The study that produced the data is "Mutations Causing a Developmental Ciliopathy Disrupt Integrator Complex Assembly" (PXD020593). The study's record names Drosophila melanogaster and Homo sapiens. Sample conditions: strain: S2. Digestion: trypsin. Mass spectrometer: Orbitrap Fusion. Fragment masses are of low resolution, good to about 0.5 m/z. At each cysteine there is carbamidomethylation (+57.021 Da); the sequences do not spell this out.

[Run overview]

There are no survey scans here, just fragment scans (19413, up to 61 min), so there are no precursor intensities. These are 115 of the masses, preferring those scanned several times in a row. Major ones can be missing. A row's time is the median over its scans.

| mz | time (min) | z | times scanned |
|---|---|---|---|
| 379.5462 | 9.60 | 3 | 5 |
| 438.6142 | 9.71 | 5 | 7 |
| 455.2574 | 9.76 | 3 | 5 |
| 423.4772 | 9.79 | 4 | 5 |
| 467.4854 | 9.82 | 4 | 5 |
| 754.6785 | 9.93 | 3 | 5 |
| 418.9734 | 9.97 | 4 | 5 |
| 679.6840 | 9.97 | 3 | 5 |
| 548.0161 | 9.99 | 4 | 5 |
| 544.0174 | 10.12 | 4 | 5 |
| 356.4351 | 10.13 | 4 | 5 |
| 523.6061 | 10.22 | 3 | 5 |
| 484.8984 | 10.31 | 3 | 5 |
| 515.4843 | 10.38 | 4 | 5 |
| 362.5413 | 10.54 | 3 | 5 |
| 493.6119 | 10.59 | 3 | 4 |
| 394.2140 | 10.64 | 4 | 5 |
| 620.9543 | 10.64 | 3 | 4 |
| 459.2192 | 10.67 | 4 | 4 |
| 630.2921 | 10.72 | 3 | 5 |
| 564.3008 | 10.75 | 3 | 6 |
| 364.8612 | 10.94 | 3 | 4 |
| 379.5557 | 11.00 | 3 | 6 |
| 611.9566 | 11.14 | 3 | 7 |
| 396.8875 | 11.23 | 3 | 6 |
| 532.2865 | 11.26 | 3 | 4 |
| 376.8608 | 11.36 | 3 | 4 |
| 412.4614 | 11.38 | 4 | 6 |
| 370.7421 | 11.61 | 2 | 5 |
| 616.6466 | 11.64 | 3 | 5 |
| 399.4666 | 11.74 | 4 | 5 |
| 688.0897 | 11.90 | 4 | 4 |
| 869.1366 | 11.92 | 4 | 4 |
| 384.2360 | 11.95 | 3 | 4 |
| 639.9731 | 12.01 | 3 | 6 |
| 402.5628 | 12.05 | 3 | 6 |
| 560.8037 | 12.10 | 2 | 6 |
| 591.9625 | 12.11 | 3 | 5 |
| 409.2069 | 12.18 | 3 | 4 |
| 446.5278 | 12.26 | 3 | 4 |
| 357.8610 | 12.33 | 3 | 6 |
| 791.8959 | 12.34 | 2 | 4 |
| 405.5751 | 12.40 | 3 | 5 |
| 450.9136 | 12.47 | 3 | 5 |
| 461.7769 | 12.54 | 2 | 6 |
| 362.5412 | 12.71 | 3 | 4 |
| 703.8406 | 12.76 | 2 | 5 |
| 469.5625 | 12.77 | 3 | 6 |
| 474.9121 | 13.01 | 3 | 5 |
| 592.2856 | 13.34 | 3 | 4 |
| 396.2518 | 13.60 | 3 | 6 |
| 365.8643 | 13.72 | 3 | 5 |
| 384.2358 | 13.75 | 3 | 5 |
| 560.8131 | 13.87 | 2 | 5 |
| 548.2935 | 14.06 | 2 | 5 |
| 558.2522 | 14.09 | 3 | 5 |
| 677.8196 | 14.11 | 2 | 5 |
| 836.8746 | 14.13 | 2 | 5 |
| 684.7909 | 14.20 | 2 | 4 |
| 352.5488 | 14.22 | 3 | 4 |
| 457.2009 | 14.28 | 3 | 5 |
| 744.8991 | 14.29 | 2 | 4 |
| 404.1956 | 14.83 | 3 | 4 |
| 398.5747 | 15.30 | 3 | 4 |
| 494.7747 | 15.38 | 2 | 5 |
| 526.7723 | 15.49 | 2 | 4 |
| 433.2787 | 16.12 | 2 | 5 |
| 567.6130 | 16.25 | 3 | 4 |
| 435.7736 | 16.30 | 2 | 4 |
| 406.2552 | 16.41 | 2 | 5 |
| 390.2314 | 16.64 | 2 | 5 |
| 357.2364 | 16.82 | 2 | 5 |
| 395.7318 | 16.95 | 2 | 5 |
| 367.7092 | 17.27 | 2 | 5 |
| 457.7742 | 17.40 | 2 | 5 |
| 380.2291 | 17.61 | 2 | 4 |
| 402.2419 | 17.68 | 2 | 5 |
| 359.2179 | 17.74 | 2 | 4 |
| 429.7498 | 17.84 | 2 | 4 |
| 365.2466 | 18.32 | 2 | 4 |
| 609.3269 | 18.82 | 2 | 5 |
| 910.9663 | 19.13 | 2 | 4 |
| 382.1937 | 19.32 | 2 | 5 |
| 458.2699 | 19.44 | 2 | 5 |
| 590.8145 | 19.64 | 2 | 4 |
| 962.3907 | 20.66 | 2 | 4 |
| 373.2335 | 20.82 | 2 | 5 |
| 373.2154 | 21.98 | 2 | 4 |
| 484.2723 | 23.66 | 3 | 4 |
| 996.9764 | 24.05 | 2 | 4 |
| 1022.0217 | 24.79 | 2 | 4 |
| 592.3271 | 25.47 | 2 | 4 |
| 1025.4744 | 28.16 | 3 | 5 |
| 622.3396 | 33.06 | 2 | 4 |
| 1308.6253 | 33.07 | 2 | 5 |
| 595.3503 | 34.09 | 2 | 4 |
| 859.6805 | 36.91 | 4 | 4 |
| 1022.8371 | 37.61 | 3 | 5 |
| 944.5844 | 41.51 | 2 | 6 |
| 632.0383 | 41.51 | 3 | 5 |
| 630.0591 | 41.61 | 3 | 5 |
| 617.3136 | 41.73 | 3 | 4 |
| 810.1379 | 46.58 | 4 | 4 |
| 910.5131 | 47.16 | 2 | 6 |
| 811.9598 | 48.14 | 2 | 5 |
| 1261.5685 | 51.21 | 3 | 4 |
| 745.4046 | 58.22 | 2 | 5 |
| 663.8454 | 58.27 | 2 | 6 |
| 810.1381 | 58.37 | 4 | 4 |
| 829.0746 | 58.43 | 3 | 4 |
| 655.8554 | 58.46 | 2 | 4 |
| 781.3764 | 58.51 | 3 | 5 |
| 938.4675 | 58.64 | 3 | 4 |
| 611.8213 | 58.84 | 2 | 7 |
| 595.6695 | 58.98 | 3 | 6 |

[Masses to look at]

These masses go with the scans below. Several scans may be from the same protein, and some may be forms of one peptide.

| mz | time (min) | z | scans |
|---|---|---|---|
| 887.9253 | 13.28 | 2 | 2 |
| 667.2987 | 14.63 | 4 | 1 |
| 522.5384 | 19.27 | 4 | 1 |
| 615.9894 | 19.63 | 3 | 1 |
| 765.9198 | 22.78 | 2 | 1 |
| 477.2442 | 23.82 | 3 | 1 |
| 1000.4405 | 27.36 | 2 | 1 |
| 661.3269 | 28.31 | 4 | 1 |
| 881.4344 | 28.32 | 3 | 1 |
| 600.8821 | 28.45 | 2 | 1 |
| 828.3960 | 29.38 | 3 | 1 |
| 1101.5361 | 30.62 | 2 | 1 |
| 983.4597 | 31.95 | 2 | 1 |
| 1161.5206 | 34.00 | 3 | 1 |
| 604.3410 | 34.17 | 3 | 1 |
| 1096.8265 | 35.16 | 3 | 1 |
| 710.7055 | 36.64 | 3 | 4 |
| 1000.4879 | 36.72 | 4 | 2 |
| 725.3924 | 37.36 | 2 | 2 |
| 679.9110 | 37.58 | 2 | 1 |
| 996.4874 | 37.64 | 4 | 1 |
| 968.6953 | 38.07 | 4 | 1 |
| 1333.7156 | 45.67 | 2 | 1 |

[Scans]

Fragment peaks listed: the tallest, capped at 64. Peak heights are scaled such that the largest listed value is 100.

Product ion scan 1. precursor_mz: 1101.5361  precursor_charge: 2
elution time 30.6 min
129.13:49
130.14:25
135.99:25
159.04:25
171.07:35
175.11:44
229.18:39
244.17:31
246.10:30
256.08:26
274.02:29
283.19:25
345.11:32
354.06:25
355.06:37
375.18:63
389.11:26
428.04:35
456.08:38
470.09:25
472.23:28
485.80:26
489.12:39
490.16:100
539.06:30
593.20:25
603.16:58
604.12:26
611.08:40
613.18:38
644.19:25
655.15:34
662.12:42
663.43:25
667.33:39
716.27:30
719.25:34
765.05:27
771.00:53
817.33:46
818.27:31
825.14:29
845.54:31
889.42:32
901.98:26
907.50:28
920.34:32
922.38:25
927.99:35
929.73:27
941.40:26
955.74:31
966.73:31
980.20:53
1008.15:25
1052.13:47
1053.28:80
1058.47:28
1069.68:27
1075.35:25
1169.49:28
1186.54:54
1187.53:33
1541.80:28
Explained peaks:
immonium W 159.04
b2-H2O 171.07
y1 175.11
y2 246.10
y3 375.18
b4 389.11
b5-H2O 428.04
y4-H2O 472.23
y4 490.16
y5 603.16
y5 13C 604.12
b7-H2O 644.19
b7 662.12
y6 716.27
y13²⁺ 771.00
y7 817.33
y7 13C 818.27
y16²⁺ 907.50
y9 1058.47
y10-NH3 1169.49
y10 1186.54
y10 13C 1187.53
Assignment: STEAGDTPAWQQLTLLDEAR 99%

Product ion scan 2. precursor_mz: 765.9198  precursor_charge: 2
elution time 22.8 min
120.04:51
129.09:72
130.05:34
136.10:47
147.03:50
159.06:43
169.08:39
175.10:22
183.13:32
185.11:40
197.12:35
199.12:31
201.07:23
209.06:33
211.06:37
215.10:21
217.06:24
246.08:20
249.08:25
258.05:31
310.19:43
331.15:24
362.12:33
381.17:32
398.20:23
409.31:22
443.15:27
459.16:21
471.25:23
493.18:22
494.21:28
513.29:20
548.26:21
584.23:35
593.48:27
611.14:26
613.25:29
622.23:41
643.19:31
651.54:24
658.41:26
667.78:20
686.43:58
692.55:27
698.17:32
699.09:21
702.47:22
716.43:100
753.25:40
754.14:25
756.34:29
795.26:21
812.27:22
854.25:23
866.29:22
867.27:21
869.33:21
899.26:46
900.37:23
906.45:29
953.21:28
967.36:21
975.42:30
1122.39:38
Explained peaks:
immonium F 120.04
y1-H2O 129.09
immonium Y 136.10
y1 147.03
a2 169.08
b2 197.12
y2 246.08
b3 310.19
b4 409.31
y4 459.16
y5 622.23
y11²⁺ 667.78
y12²⁺ 716.43
y7 906.45
y9 1122.39
Assignment: VPLVSEFHYNVVK 99%

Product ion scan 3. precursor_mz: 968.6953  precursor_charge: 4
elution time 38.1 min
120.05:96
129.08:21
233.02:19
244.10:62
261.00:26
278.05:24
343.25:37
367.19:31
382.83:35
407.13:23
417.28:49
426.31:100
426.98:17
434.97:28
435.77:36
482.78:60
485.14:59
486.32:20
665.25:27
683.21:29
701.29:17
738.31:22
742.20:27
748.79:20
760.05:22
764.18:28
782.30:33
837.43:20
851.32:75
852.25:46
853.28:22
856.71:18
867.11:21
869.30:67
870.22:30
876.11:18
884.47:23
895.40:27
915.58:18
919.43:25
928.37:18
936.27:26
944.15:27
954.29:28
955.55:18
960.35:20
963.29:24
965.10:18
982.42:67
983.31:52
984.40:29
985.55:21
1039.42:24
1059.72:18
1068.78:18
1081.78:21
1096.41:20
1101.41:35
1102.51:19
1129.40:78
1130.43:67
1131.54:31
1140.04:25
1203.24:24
Explained peaks: nothing assigned
Assignment: no reliable match

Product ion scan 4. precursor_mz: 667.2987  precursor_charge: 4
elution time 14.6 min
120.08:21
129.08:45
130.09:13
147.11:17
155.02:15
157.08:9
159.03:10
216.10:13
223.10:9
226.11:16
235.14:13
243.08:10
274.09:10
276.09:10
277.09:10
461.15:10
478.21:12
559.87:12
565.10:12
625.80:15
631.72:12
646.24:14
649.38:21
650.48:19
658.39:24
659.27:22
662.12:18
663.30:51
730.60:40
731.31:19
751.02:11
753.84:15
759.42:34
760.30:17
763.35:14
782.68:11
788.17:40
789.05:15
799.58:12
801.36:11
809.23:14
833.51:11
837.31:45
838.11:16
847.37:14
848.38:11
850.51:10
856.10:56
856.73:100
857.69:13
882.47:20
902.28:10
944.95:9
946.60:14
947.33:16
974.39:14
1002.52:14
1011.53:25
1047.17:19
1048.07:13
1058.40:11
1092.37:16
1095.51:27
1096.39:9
Explained peaks:
y1-H2O 129.08
y1 147.11
b2-H2O 274.09
y2-NH3 or y4²⁺ 277.09
b13²⁺ 759.42
b14²⁺ or y13²⁺ 809.23
Assignment: QYAPEEAEMMHSIVEQLQEEM(ox)K 30%

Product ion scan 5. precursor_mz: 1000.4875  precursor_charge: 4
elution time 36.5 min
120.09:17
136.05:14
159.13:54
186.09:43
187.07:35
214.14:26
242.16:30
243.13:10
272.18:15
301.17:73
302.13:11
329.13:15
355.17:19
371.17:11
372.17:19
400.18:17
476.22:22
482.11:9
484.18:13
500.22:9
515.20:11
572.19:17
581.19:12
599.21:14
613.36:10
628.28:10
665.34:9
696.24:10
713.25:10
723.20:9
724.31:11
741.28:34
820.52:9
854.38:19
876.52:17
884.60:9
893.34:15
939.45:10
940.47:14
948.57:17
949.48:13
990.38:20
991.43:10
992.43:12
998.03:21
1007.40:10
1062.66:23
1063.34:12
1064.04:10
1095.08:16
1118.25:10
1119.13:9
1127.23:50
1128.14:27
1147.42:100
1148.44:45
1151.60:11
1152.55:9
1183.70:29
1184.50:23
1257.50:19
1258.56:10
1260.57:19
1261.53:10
Explained peaks:
immonium F 120.09
immonium Y 136.05
a2 159.13
b3 301.17
a4 372.17
b4 400.18
b5 515.20
y4 572.19
b6-NH3 599.21
y14²⁺ 820.52
y15²⁺ 884.60
y7 893.34
y16²⁺ 948.57
y8 990.38
y8 13C 991.43
y17²⁺ 998.03
y25³⁺ 1007.40
y18²⁺ 1062.66
b10-H2O 1063.34
y19²⁺ 1127.23
y20²⁺ 1183.70
y21²⁺ or b22-H2O²⁺ 1257.50
Assignment: SVNVDTSNYTYELFLEEVQQTAHVQLPHAIFM(ox)MK 50%; alternatively SVNVDTSNYTYELFLEEVQQTAHVQLPHAIFMM(ox)K 45%

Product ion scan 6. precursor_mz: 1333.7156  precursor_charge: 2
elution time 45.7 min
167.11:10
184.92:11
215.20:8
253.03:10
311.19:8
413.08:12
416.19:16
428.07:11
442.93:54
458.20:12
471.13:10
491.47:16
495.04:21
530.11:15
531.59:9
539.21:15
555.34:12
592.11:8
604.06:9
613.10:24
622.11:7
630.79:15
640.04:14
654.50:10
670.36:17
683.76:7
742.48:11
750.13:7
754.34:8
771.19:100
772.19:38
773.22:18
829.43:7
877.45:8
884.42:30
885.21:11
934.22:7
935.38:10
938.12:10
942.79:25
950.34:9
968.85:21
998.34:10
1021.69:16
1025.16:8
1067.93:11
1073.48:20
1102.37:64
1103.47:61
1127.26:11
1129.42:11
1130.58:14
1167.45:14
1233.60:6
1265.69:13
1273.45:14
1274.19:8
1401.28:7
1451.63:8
Explained peaks:
b4 442.93
y4-H2O 458.20
b5 530.11
b6-H2O 640.04
y15²⁺ 750.13
b7-NH3 754.34
b7 771.19
b7 13C 772.19
y8 877.45
b8 884.42
y9 934.22
y11 1102.37
b11 1167.45
b14 1451.63
Assignment: (ac)-ATEVSQLLLAVVQGIPAGATNDDLTK 90%

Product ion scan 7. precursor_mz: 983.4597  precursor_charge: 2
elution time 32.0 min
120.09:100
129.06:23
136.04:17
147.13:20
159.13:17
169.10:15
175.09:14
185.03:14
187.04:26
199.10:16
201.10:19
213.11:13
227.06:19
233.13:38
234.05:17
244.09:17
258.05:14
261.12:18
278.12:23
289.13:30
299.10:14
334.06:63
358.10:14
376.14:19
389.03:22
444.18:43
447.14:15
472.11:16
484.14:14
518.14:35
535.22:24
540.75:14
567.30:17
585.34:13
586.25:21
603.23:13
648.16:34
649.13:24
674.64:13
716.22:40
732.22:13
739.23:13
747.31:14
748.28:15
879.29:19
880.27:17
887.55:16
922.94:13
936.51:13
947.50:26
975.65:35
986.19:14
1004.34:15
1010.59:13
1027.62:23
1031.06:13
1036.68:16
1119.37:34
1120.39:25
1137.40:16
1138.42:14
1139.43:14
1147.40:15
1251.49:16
Explained peaks:
immonium F 120.09
y1-H2O 129.06
y1 147.13
a2 159.13
b2-H2O 169.10
b2 187.04
y2-NH3 261.12
y2 278.12
b3 334.06
b4 447.14
y4 535.22
y5 648.16
y6 747.31
b7 748.28
y8 1004.34
y9 1119.37
y9 13C 1120.39
Assignment: DAFLDEGVDEQVLQEMK 99%

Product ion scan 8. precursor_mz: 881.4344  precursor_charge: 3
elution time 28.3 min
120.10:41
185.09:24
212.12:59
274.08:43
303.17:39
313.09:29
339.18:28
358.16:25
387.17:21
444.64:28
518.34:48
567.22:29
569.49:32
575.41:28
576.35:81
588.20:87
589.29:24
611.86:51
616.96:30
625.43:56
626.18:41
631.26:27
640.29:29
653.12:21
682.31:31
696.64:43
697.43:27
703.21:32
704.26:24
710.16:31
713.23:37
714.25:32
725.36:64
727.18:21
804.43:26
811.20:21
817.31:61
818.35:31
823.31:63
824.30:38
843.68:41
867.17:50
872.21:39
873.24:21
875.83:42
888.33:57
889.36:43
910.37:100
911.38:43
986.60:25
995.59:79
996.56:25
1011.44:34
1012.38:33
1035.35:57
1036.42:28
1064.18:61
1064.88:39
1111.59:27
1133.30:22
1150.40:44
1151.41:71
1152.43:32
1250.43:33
Explained peaks:
immonium F 120.10
b2 274.08
y2 303.17
b3 387.17
y8²⁺ 444.64
y9²⁺ 518.34
b11²⁺ 576.35
y5 588.20
y5 13C 589.29
b12-H2O²⁺ 616.96
b12²⁺ 626.18
y11²⁺ 640.29
b5 653.12
b13²⁺ 682.31
y12²⁺ 696.64
y6 703.21
b6 710.16
b15²⁺ 804.43
y7 817.31
b7 823.31
b7 13C 824.30
y23³⁺ 843.68
y16²⁺ 867.17
y8 888.33
b8 or y17²⁺ 910.37
y19-H2O²⁺ 986.60
y19²⁺ 995.59
y9 1035.35
y9 13C 1036.42
y20²⁺ 1064.18
y10 1150.40
b11 1151.41
b11 13C 1152.43
b12 1250.43
Assignment: LCLEHGISPSGVLEDFANDGLDRK 99%

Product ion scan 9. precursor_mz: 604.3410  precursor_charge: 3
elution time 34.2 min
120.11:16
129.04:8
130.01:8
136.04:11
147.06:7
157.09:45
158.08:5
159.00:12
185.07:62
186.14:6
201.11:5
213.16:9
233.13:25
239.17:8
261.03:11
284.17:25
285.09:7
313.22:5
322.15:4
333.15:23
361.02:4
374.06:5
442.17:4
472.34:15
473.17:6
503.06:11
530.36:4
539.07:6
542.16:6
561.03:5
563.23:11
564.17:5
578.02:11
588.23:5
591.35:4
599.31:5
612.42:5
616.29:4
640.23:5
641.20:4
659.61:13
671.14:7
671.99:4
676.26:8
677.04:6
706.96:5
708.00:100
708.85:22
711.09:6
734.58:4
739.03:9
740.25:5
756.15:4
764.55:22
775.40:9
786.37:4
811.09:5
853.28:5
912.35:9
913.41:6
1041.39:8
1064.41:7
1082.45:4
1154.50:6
Explained peaks:
y1-H2O 129.04
y1-NH3 130.01
immonium Y 136.04
y1 147.06
a2 157.09
immonium W 159.00
b2 185.07
b3 284.17
y2 333.15
y11³⁺ 472.34
y4 563.23
y4 13C 564.17
y9²⁺ 578.02
y10²⁺ 659.61
y5 676.26
y11²⁺ 708.00
y12²⁺ 764.55
y6 775.40
y7 912.35
y7 13C 913.41
y8 1041.39
y9 1154.50
Assignment: ALVIPYLEHVITEWK 99%

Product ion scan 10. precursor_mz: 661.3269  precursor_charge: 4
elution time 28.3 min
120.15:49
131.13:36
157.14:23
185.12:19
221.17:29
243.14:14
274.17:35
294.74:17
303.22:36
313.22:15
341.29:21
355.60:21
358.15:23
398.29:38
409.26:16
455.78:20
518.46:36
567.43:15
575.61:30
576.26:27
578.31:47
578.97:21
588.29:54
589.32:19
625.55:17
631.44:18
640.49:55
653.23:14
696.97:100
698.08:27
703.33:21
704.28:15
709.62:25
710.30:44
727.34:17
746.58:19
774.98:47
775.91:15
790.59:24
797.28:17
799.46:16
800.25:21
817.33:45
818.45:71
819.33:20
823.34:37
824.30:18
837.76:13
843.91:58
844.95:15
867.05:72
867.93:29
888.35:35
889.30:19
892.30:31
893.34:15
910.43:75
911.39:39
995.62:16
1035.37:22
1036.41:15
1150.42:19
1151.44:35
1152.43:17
Same neutral mass as scan 8, at another charge and at about the same time. The peaks in common include scan 8's y9, y9²⁺, y10, y11²⁺, y12²⁺, y16²⁺, y19²⁺ and y23³⁺.
Explained peaks:
immonium F 120.15
b2 274.17
y5²⁺ 294.74
y2 303.22
b6²⁺ 355.60
y7²⁺ 409.26
b8²⁺ 455.78
y9²⁺ 518.46
b11²⁺ or y10²⁺ 576.26
y16³⁺ 578.31
y5 588.29
y5 13C 589.32
y11²⁺ 640.49
b5 653.23
y12²⁺ 696.97
y6 703.33
b6 710.30
y14²⁺ 774.98
y22³⁺ 790.59
y7 817.33
y15²⁺ 818.45
b7 823.34
b7 13C 824.30
y23³⁺ 843.91
y16²⁺ 867.05
y8 888.35
y8 13C 889.30
b8 or y17²⁺ 910.43
y19²⁺ 995.62
y9 1035.37
y9 13C 1036.41
y10 1150.42
b11 1151.44
b11 13C 1152.43
Assignment: LCLEHGISPSGVLEDFANDGLDRK 99%

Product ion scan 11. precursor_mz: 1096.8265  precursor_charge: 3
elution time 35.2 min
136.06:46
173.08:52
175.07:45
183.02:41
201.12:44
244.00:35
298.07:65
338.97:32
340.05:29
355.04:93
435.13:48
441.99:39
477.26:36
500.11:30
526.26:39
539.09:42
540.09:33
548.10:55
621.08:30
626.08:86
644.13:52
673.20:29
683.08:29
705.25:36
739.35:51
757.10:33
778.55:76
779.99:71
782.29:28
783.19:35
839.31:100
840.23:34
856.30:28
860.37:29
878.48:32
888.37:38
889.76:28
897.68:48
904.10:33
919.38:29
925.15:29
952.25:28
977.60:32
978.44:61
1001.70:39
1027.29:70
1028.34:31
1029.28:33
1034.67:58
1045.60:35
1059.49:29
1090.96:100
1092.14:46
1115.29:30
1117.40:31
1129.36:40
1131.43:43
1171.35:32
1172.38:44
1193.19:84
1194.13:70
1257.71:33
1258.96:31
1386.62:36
Explained peaks:
a2 173.08
y1 175.07
b2 201.12
y3 435.13
y4 548.10
y6 782.29
y7 839.31
y7 13C 840.23
b16²⁺ 860.37
y18²⁺ 897.68
b9 904.10
b18²⁺ or y8-H2O 952.25
y9 1027.29
y9 13C 1028.34
y20²⁺ 1034.67
b21²⁺ 1059.49
b23²⁺ 1131.43
y11 1171.35
y23²⁺ 1193.19
y24²⁺ 1257.71
y14 1386.62
Assignment: EADGSDSLEGFILCHSIAGGTGSGMGSFIMER 99%

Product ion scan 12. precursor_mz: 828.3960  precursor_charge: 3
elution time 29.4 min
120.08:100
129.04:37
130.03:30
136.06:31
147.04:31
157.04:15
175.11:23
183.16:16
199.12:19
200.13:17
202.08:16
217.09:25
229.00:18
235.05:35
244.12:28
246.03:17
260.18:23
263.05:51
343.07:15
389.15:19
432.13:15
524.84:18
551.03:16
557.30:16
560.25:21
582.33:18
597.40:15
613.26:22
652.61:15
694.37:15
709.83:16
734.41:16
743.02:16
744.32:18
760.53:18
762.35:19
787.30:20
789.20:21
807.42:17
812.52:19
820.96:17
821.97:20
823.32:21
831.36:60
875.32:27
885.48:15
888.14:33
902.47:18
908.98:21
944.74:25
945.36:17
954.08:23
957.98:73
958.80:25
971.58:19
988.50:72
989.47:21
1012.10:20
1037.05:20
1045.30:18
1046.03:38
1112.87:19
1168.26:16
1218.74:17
Explained peaks:
immonium F 120.08
y1-H2O 129.04
y1 147.04
a2 235.05
y2 260.18
b2 263.05
y12²⁺ 709.83
y6 744.32
y14²⁺ 831.36
y7 875.32
y15²⁺ 888.14
y8 988.50
y8 13C 989.47
y10 1218.74
Assignment: FDMNSNIDQAETEIMNKEILK 99%

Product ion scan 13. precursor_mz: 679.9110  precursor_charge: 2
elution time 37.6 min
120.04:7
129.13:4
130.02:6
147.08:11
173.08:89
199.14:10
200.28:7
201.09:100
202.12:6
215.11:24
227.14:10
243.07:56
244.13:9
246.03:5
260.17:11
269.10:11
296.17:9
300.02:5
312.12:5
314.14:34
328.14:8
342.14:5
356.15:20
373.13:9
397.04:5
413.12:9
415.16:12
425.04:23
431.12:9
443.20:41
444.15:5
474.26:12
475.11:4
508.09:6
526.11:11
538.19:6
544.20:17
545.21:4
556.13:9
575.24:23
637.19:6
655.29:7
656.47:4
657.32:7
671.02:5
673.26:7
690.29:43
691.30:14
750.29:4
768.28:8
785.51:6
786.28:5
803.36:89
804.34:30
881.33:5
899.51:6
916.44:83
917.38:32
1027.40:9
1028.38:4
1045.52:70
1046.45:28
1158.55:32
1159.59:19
Explained peaks:
y1-H2O 129.13
y1-NH3 130.02
y1 147.08
a2 173.08
b2 201.09
y2-NH3 243.07
y2 260.17
b3-H2O 296.17
b3 314.14
y3-NH3 356.15
y3 373.13
a4 415.16
b4-H2O 425.04
b4 443.20
b4 13C 444.15
y4 474.26
y4 13C 475.11
b5-H2O 538.19
b5 556.13
y5 575.24
p-H2O²⁺ 671.02
y6-NH3 673.26
y6 690.29
y6 13C 691.30
y7-H2O 785.51
y7 803.36
y7 13C 804.34
y8-NH3 899.51
y8 916.44
y8 13C 917.38
y9 1045.52
y9 13C 1046.45
y10 1158.55
y10 13C 1159.59
Assignment: SLLEIIDTTLLK 99%

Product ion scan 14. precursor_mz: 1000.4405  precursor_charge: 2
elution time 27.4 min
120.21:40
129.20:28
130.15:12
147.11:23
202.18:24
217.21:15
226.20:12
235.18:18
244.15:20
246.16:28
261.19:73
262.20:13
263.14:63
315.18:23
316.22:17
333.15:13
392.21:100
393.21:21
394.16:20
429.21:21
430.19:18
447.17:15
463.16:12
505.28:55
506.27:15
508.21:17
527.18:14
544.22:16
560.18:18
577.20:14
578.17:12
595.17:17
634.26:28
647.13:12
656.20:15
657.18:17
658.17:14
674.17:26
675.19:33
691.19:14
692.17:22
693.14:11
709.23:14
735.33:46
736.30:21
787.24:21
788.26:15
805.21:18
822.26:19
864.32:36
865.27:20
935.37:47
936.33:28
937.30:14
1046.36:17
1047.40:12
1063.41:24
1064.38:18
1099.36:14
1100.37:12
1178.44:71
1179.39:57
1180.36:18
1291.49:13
Compared with scan 12, this peptide measures about 483.30 Da lighter. Shared peaks include scan 12's b2 and y1. Shifted by that mass: that scan's y6 to 261.19 (y2 here), y7 to 392.21 (y3 here), y8 to 505.28 (y4 here), y10 to 735.33 (y6 here).
Explained peaks:
y1 147.11
a2 235.18
y2 261.19
b2 263.14
y3 392.21
y3 13C 393.21
y4 505.28
y4 13C 506.27
b4 508.21
b5-H2O 577.20
b5 595.17
y5 634.26
b6-H2O 691.19
b6-NH3 692.17
b6-NH3 13C 693.14
b6 709.23
y6 735.33
y6 13C 736.30
b7-NH3 805.21
b7 822.26
y7 864.32
y7 13C 865.27
y8 935.37
y8 13C 936.33
y9 1063.41
y9 13C 1064.38
y10 1178.44
y10 13C 1179.39
y11 1291.49
Assignment: FDMNSNIDQAETEIMNK 99%

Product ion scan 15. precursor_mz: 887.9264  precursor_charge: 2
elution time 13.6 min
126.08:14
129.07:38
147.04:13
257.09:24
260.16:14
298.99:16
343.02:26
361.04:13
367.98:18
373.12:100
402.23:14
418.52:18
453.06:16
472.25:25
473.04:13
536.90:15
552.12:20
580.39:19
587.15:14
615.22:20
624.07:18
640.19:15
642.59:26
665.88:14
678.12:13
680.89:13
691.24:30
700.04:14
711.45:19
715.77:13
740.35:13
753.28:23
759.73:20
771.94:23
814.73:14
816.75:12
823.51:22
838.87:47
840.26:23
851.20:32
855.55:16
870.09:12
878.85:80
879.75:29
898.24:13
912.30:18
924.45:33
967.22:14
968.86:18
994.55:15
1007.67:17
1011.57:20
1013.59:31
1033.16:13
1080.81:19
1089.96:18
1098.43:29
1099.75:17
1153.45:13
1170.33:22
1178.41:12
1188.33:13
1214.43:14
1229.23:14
Explained peaks:
y1-H2O 129.07
y1 147.04
b3 260.16
b4-H2O 343.02
b4 361.04
y3 373.12
y4 472.25
b9 851.20
p-H2O²⁺ 878.85
y8 924.45
y9-NH3 994.55
y9 1011.57
y10 1098.43
Assignment: TSATSNDSSPVQQVPEK 99%

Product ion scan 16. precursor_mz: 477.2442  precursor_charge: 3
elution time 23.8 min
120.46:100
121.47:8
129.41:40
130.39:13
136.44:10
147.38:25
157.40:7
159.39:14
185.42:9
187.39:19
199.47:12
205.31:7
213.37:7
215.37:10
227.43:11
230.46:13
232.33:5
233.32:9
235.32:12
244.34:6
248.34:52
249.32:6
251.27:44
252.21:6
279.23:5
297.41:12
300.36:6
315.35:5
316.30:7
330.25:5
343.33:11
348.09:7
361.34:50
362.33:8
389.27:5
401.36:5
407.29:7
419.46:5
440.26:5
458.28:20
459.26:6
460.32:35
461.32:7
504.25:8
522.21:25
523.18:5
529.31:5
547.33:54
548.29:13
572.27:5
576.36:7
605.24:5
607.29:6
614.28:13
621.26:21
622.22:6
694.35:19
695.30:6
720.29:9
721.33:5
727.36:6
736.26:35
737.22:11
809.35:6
Explained peaks:
y2 248.34
a2 251.27
b2 279.23
y3 361.34
y3 13C 362.33
b3-H2O 389.27
b3 407.29
y4 460.32
y4 13C 461.32
b4 522.21
b4 13C 523.18
y5-H2O 529.31
y5 547.33
y5 13C 548.29
y10²⁺ 576.36
b5 621.26
b5 13C 622.22
y6 694.35
y6 13C 695.30
b6 736.26
b6 13C 737.22
y7 809.35
Assignment: DYKDVDFSVLTK 99%

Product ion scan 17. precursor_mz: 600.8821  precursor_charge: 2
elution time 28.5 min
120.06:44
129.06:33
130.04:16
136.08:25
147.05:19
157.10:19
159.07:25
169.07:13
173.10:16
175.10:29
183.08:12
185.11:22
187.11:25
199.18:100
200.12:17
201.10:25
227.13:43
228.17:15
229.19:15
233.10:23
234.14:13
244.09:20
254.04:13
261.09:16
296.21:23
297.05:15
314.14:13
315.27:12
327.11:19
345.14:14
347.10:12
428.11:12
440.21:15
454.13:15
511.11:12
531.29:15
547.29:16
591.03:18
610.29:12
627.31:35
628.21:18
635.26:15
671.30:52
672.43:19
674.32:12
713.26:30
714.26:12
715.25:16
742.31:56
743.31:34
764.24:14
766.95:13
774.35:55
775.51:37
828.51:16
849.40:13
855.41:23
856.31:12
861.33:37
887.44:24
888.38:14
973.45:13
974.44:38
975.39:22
Explained peaks:
y1-H2O 129.06
y1 147.05
a2 199.18
b2 227.13
y3 347.10
y5 547.29
y7 774.35
y8 861.33
y9 974.44
y9 13C 975.39
Assignment: LLLSNLTVLSK 99%

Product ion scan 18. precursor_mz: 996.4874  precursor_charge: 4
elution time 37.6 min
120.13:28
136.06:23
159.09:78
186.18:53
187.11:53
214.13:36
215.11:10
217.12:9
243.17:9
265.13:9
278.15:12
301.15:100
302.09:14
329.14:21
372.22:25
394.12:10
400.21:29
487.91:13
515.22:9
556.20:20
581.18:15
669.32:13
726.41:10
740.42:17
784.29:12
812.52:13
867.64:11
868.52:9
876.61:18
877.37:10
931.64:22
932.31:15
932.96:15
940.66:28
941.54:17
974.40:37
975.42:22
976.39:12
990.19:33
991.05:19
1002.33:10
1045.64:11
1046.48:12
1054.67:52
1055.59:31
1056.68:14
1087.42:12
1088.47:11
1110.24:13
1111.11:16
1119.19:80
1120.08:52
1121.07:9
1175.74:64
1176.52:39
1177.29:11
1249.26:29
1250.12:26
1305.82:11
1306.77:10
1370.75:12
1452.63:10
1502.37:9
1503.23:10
Explained peaks:
immonium F 120.13
immonium Y 136.06
a2 159.09
y2 278.15
b3 301.15
a4 372.22
b4 400.21
y8²⁺ 487.91
b5 515.22
y4 556.20
y5 669.32
y12²⁺ 726.41
y6 740.42
y20³⁺ 784.29
y14²⁺ 812.52
y15²⁺ 876.61
y16²⁺ 940.66
y8 974.40
y8 13C 975.42
y17²⁺ 990.19
y18-H2O²⁺ 1045.64
y18²⁺ 1054.67
y9 1087.42
y19-H2O²⁺ 1110.24
y19²⁺ 1119.19
y20²⁺ 1175.74
y21²⁺ 1249.26
y22²⁺ 1305.82
y25²⁺ 1502.37
Assignment: SVNVDTSNYTYELFLEEVQQTAHVQLPHAIFMMK 99%

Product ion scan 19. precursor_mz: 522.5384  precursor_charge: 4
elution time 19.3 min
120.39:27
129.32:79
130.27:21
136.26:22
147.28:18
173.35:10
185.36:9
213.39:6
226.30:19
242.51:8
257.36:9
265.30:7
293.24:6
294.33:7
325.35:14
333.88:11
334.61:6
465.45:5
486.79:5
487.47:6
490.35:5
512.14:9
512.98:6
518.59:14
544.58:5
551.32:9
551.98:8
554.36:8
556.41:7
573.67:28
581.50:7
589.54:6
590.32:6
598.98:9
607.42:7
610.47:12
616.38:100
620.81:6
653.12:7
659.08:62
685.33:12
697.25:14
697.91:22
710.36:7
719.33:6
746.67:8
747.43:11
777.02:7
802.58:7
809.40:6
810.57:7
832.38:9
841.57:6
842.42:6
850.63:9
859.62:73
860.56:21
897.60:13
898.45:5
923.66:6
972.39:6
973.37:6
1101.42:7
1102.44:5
Explained peaks:
y1-H2O 129.32
immonium Y 136.26
y1 147.28
y2 294.33
y7²⁺ 486.79
b12³⁺ 512.14
y8²⁺ 551.32
y4 554.36
y13³⁺ 573.67
b14³⁺ 598.98
y15³⁺ 659.08
y10²⁺ 697.25
y5 710.36
y11²⁺ 746.67
y6 809.40
y13-H2O²⁺ 850.63
y13²⁺ 859.62
b14²⁺ 897.60
y14²⁺ 923.66
y7 972.39
y8 1101.42
y8 13C 1102.44
Assignment: LKKPQVYEEYVRPYFK 99%

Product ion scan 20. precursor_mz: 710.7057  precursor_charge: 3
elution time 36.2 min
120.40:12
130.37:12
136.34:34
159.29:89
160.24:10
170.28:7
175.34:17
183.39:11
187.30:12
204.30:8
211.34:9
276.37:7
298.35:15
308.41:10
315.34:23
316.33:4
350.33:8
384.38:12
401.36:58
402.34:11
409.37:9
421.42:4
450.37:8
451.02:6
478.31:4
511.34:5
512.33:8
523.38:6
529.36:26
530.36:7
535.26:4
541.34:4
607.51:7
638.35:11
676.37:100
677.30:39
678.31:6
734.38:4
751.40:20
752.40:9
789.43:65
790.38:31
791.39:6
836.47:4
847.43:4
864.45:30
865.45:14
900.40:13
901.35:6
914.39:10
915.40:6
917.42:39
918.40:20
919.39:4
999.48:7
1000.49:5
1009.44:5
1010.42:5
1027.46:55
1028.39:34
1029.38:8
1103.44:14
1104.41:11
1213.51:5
Explained peaks:
immonium Y 136.34
immonium W 159.29
y1 175.34
b2 or b4²⁺ 211.34
b3 308.41
y3 401.36
y3 13C 402.34
b4 421.42
y4-H2O 511.34
y4-NH3 512.33
y4 529.36
y4 13C 530.36
b10²⁺ 607.51
y5 676.37
y5 13C 677.30
b7-NH3 734.38
b7 751.40
b7 13C 752.40
y6 789.43
y6 13C 790.38
b8 864.45
y7-NH3 900.40
y7-NH3 13C 901.35
b15²⁺ 914.39
y7 917.42
y7 13C 918.40
b9 1027.46
b9 13C 1028.39
y8 1103.44
y8 13C 1104.41
b10 1213.51
Assignment: LPPLTNDLYWQIFQPER 99%

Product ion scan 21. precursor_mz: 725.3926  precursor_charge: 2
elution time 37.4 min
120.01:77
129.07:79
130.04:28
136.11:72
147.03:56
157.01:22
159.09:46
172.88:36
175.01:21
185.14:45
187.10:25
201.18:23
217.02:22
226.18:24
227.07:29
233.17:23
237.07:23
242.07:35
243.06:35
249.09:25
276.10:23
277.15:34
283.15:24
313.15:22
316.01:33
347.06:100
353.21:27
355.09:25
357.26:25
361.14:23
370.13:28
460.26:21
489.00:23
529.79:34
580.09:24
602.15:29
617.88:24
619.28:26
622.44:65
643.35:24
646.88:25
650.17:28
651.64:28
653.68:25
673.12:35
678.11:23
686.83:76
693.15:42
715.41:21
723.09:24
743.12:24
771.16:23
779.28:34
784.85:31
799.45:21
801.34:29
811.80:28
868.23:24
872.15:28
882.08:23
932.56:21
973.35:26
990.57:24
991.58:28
Explained peaks:
immonium F 120.01
y1-H2O 129.07
y1 147.03
y2-H2O 242.07
b2 276.10
b3 347.06
y3 361.14
b4 460.26
y4 489.00
y5 602.15
y6 715.41
y8 990.57
Assignment: CDAIQFLLQTLK 99%

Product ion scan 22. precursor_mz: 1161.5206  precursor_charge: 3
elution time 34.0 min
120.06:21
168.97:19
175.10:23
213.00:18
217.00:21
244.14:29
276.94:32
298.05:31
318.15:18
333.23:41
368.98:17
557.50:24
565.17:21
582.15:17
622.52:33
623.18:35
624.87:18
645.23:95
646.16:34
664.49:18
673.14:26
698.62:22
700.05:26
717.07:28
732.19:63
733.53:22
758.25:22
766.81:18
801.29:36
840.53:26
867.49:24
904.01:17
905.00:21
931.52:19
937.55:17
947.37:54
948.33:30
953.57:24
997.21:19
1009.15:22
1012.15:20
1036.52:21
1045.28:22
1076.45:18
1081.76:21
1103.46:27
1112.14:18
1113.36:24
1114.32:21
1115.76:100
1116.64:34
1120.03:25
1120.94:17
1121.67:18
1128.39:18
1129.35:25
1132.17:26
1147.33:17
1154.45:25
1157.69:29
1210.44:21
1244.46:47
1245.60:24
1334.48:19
Explained peaks:
immonium F 120.06
y1 175.10
y3 333.23
y12²⁺ 623.18
y6 645.23
y6 13C 646.16
b5 700.05
y7 732.19
b13²⁺ 766.81
b6 801.29
b14²⁺ 840.53
b15²⁺ 905.00
y9 947.37
y9 13C 948.33
b17²⁺ 1012.15
y10 1076.45
b19²⁺ 1120.03
y11-H2O 1129.35
y11 or y21²⁺ 1147.33
y12 1244.46
y12 13C 1245.60
Assignment: (ac)-MNQFHTPSFGDEVFELTDTPAESQSPSQASR 99%

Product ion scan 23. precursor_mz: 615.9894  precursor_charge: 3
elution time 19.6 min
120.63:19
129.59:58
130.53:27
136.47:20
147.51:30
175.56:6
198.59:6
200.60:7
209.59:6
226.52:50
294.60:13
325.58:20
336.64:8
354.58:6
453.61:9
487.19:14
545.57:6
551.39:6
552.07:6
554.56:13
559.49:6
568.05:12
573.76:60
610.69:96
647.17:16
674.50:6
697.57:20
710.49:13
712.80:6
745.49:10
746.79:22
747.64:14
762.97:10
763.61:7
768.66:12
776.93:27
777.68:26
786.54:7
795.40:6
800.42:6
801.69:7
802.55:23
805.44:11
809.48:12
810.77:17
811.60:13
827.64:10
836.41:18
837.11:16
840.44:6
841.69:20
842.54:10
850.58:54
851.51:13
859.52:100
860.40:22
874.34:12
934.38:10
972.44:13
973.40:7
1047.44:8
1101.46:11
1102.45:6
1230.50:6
Relative to scan 19, the neutral mass is about 241.18 Da lighter. Shared peaks include scan 19's y7, y7²⁺, y8, y8²⁺, y10²⁺, y11²⁺, y13²⁺ and y13³⁺. Shifted by that mass, divided by the ion's charge: that scan's b14²⁺ to 776.93 (b12²⁺ here).
Explained peaks:
y7²⁺ 487.19
y8²⁺ 551.39
y13³⁺ 573.76
b10²⁺ 647.17
y10²⁺ 697.57
y5 710.49
b6 745.49
y11²⁺ 746.79
b12²⁺ 776.93
y6 809.48
y12²⁺ 810.77
b13-H2O²⁺ 841.69
b13²⁺ 850.58
y13²⁺ 859.52
b7 874.34
y7 972.44
y7 13C 973.40
y8 1101.46
y8 13C 1102.45
y9 1230.50
Assignment: KPQVYEEYVRPYFK 99%

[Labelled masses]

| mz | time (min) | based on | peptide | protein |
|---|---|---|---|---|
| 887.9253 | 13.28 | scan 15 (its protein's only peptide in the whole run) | TSATSNDSSPVQQVPEK | E(var)3-9 (rests on one peptide) |
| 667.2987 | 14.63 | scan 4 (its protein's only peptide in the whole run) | QYAPEEAEMMHSIVEQLQEEM(ox)K (only a guess) | Rbpn-5, if the peptide is right (rests on one peptide) |
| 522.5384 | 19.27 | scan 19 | LKKPQVYEEYVRPYFK | Uncharacterized protein, isoform D (M9PDQ9) |
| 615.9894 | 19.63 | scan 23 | KPQVYEEYVRPYFK | Uncharacterized protein, isoform D (M9PDQ9) |
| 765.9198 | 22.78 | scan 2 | VPLVSEFHYNVVK | RnrL |
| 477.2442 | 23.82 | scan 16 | DYKDVDFSVLTK | Uncharacterized protein, isoform D (M9PDQ9) |
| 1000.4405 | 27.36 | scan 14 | FDMNSNIDQAETEIMNK | Uncharacterized protein, isoform D (M9PDQ9) |
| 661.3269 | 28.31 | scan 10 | LCLEHGISPSGVLEDFANDGLDRK | gammaTub23C |
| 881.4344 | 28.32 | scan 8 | LCLEHGISPSGVLEDFANDGLDRK | gammaTub23C |
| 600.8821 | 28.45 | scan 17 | LLLSNLTVLSK | upSET |
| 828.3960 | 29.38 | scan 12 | FDMNSNIDQAETEIMNKEILK | Uncharacterized protein, isoform D (M9PDQ9) |
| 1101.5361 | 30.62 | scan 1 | STEAGDTPAWQQLTLLDEAR | Nup214 |
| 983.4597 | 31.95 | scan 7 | DAFLDEGVDEQVLQEMK | TfIIA-L |
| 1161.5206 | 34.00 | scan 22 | (ac)-MNQFHTPSFGDEVFELTDTPAESQSPSQASR | Tox4 |
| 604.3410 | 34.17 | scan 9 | ALVIPYLEHVITEWK | Vps39 |
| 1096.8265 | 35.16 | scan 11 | EADGSDSLEGFILCHSIAGGTGSGMGSFIMER | gammaTub23C |
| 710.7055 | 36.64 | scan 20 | LPPLTNDLYWQIFQPER | Uncharacterized protein, isoform D (M9PDQ9) |
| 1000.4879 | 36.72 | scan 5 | SVNVDTSNYTYELFLEEVQQTAHVQLPHAIFM(ox)MK (site uncertain) | Uncharacterized protein, isoform D (M9PDQ9) |
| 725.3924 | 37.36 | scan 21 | CDAIQFLLQTLK | Uncharacterized protein, isoform G (A0A6M3Q7L9) |
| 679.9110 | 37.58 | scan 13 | SLLEIIDTTLLK | Vps39 |
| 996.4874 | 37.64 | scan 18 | SVNVDTSNYTYELFLEEVQQTAHVQLPHAIFMMK | Uncharacterized protein, isoform D (M9PDQ9) |
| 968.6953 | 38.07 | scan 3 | unlabelled | - |
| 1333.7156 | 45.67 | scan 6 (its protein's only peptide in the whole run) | (ac)-ATEVSQLLLAVVQGIPAGATNDDLTK | Polr3F (rests on one peptide) |

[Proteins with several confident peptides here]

- Scans 5, 12, 14, 16, 18, 19, 20 and 23: 7 peptides of Uncharacterized protein, isoform D (Dmel\CG31974, M9PDQ9). These scans cover residues 66-82, 182-197, 199-219, 335-368 and 380-391 of its 416 residues.
- Scans 8, 10 and 11: 2 peptides of Tubulin gamma-1 chain (gammaTub23C, P23257). These scans cover residues 25-48 and 125-156 of its 475 residues.
- Scans 9 and 13: 2 peptides of Vacuolar protein sorting-associated protein 39 homolog (Vps39, Q9VEA2). These scans cover residues 459-470 and 600-614 of its 876 residues.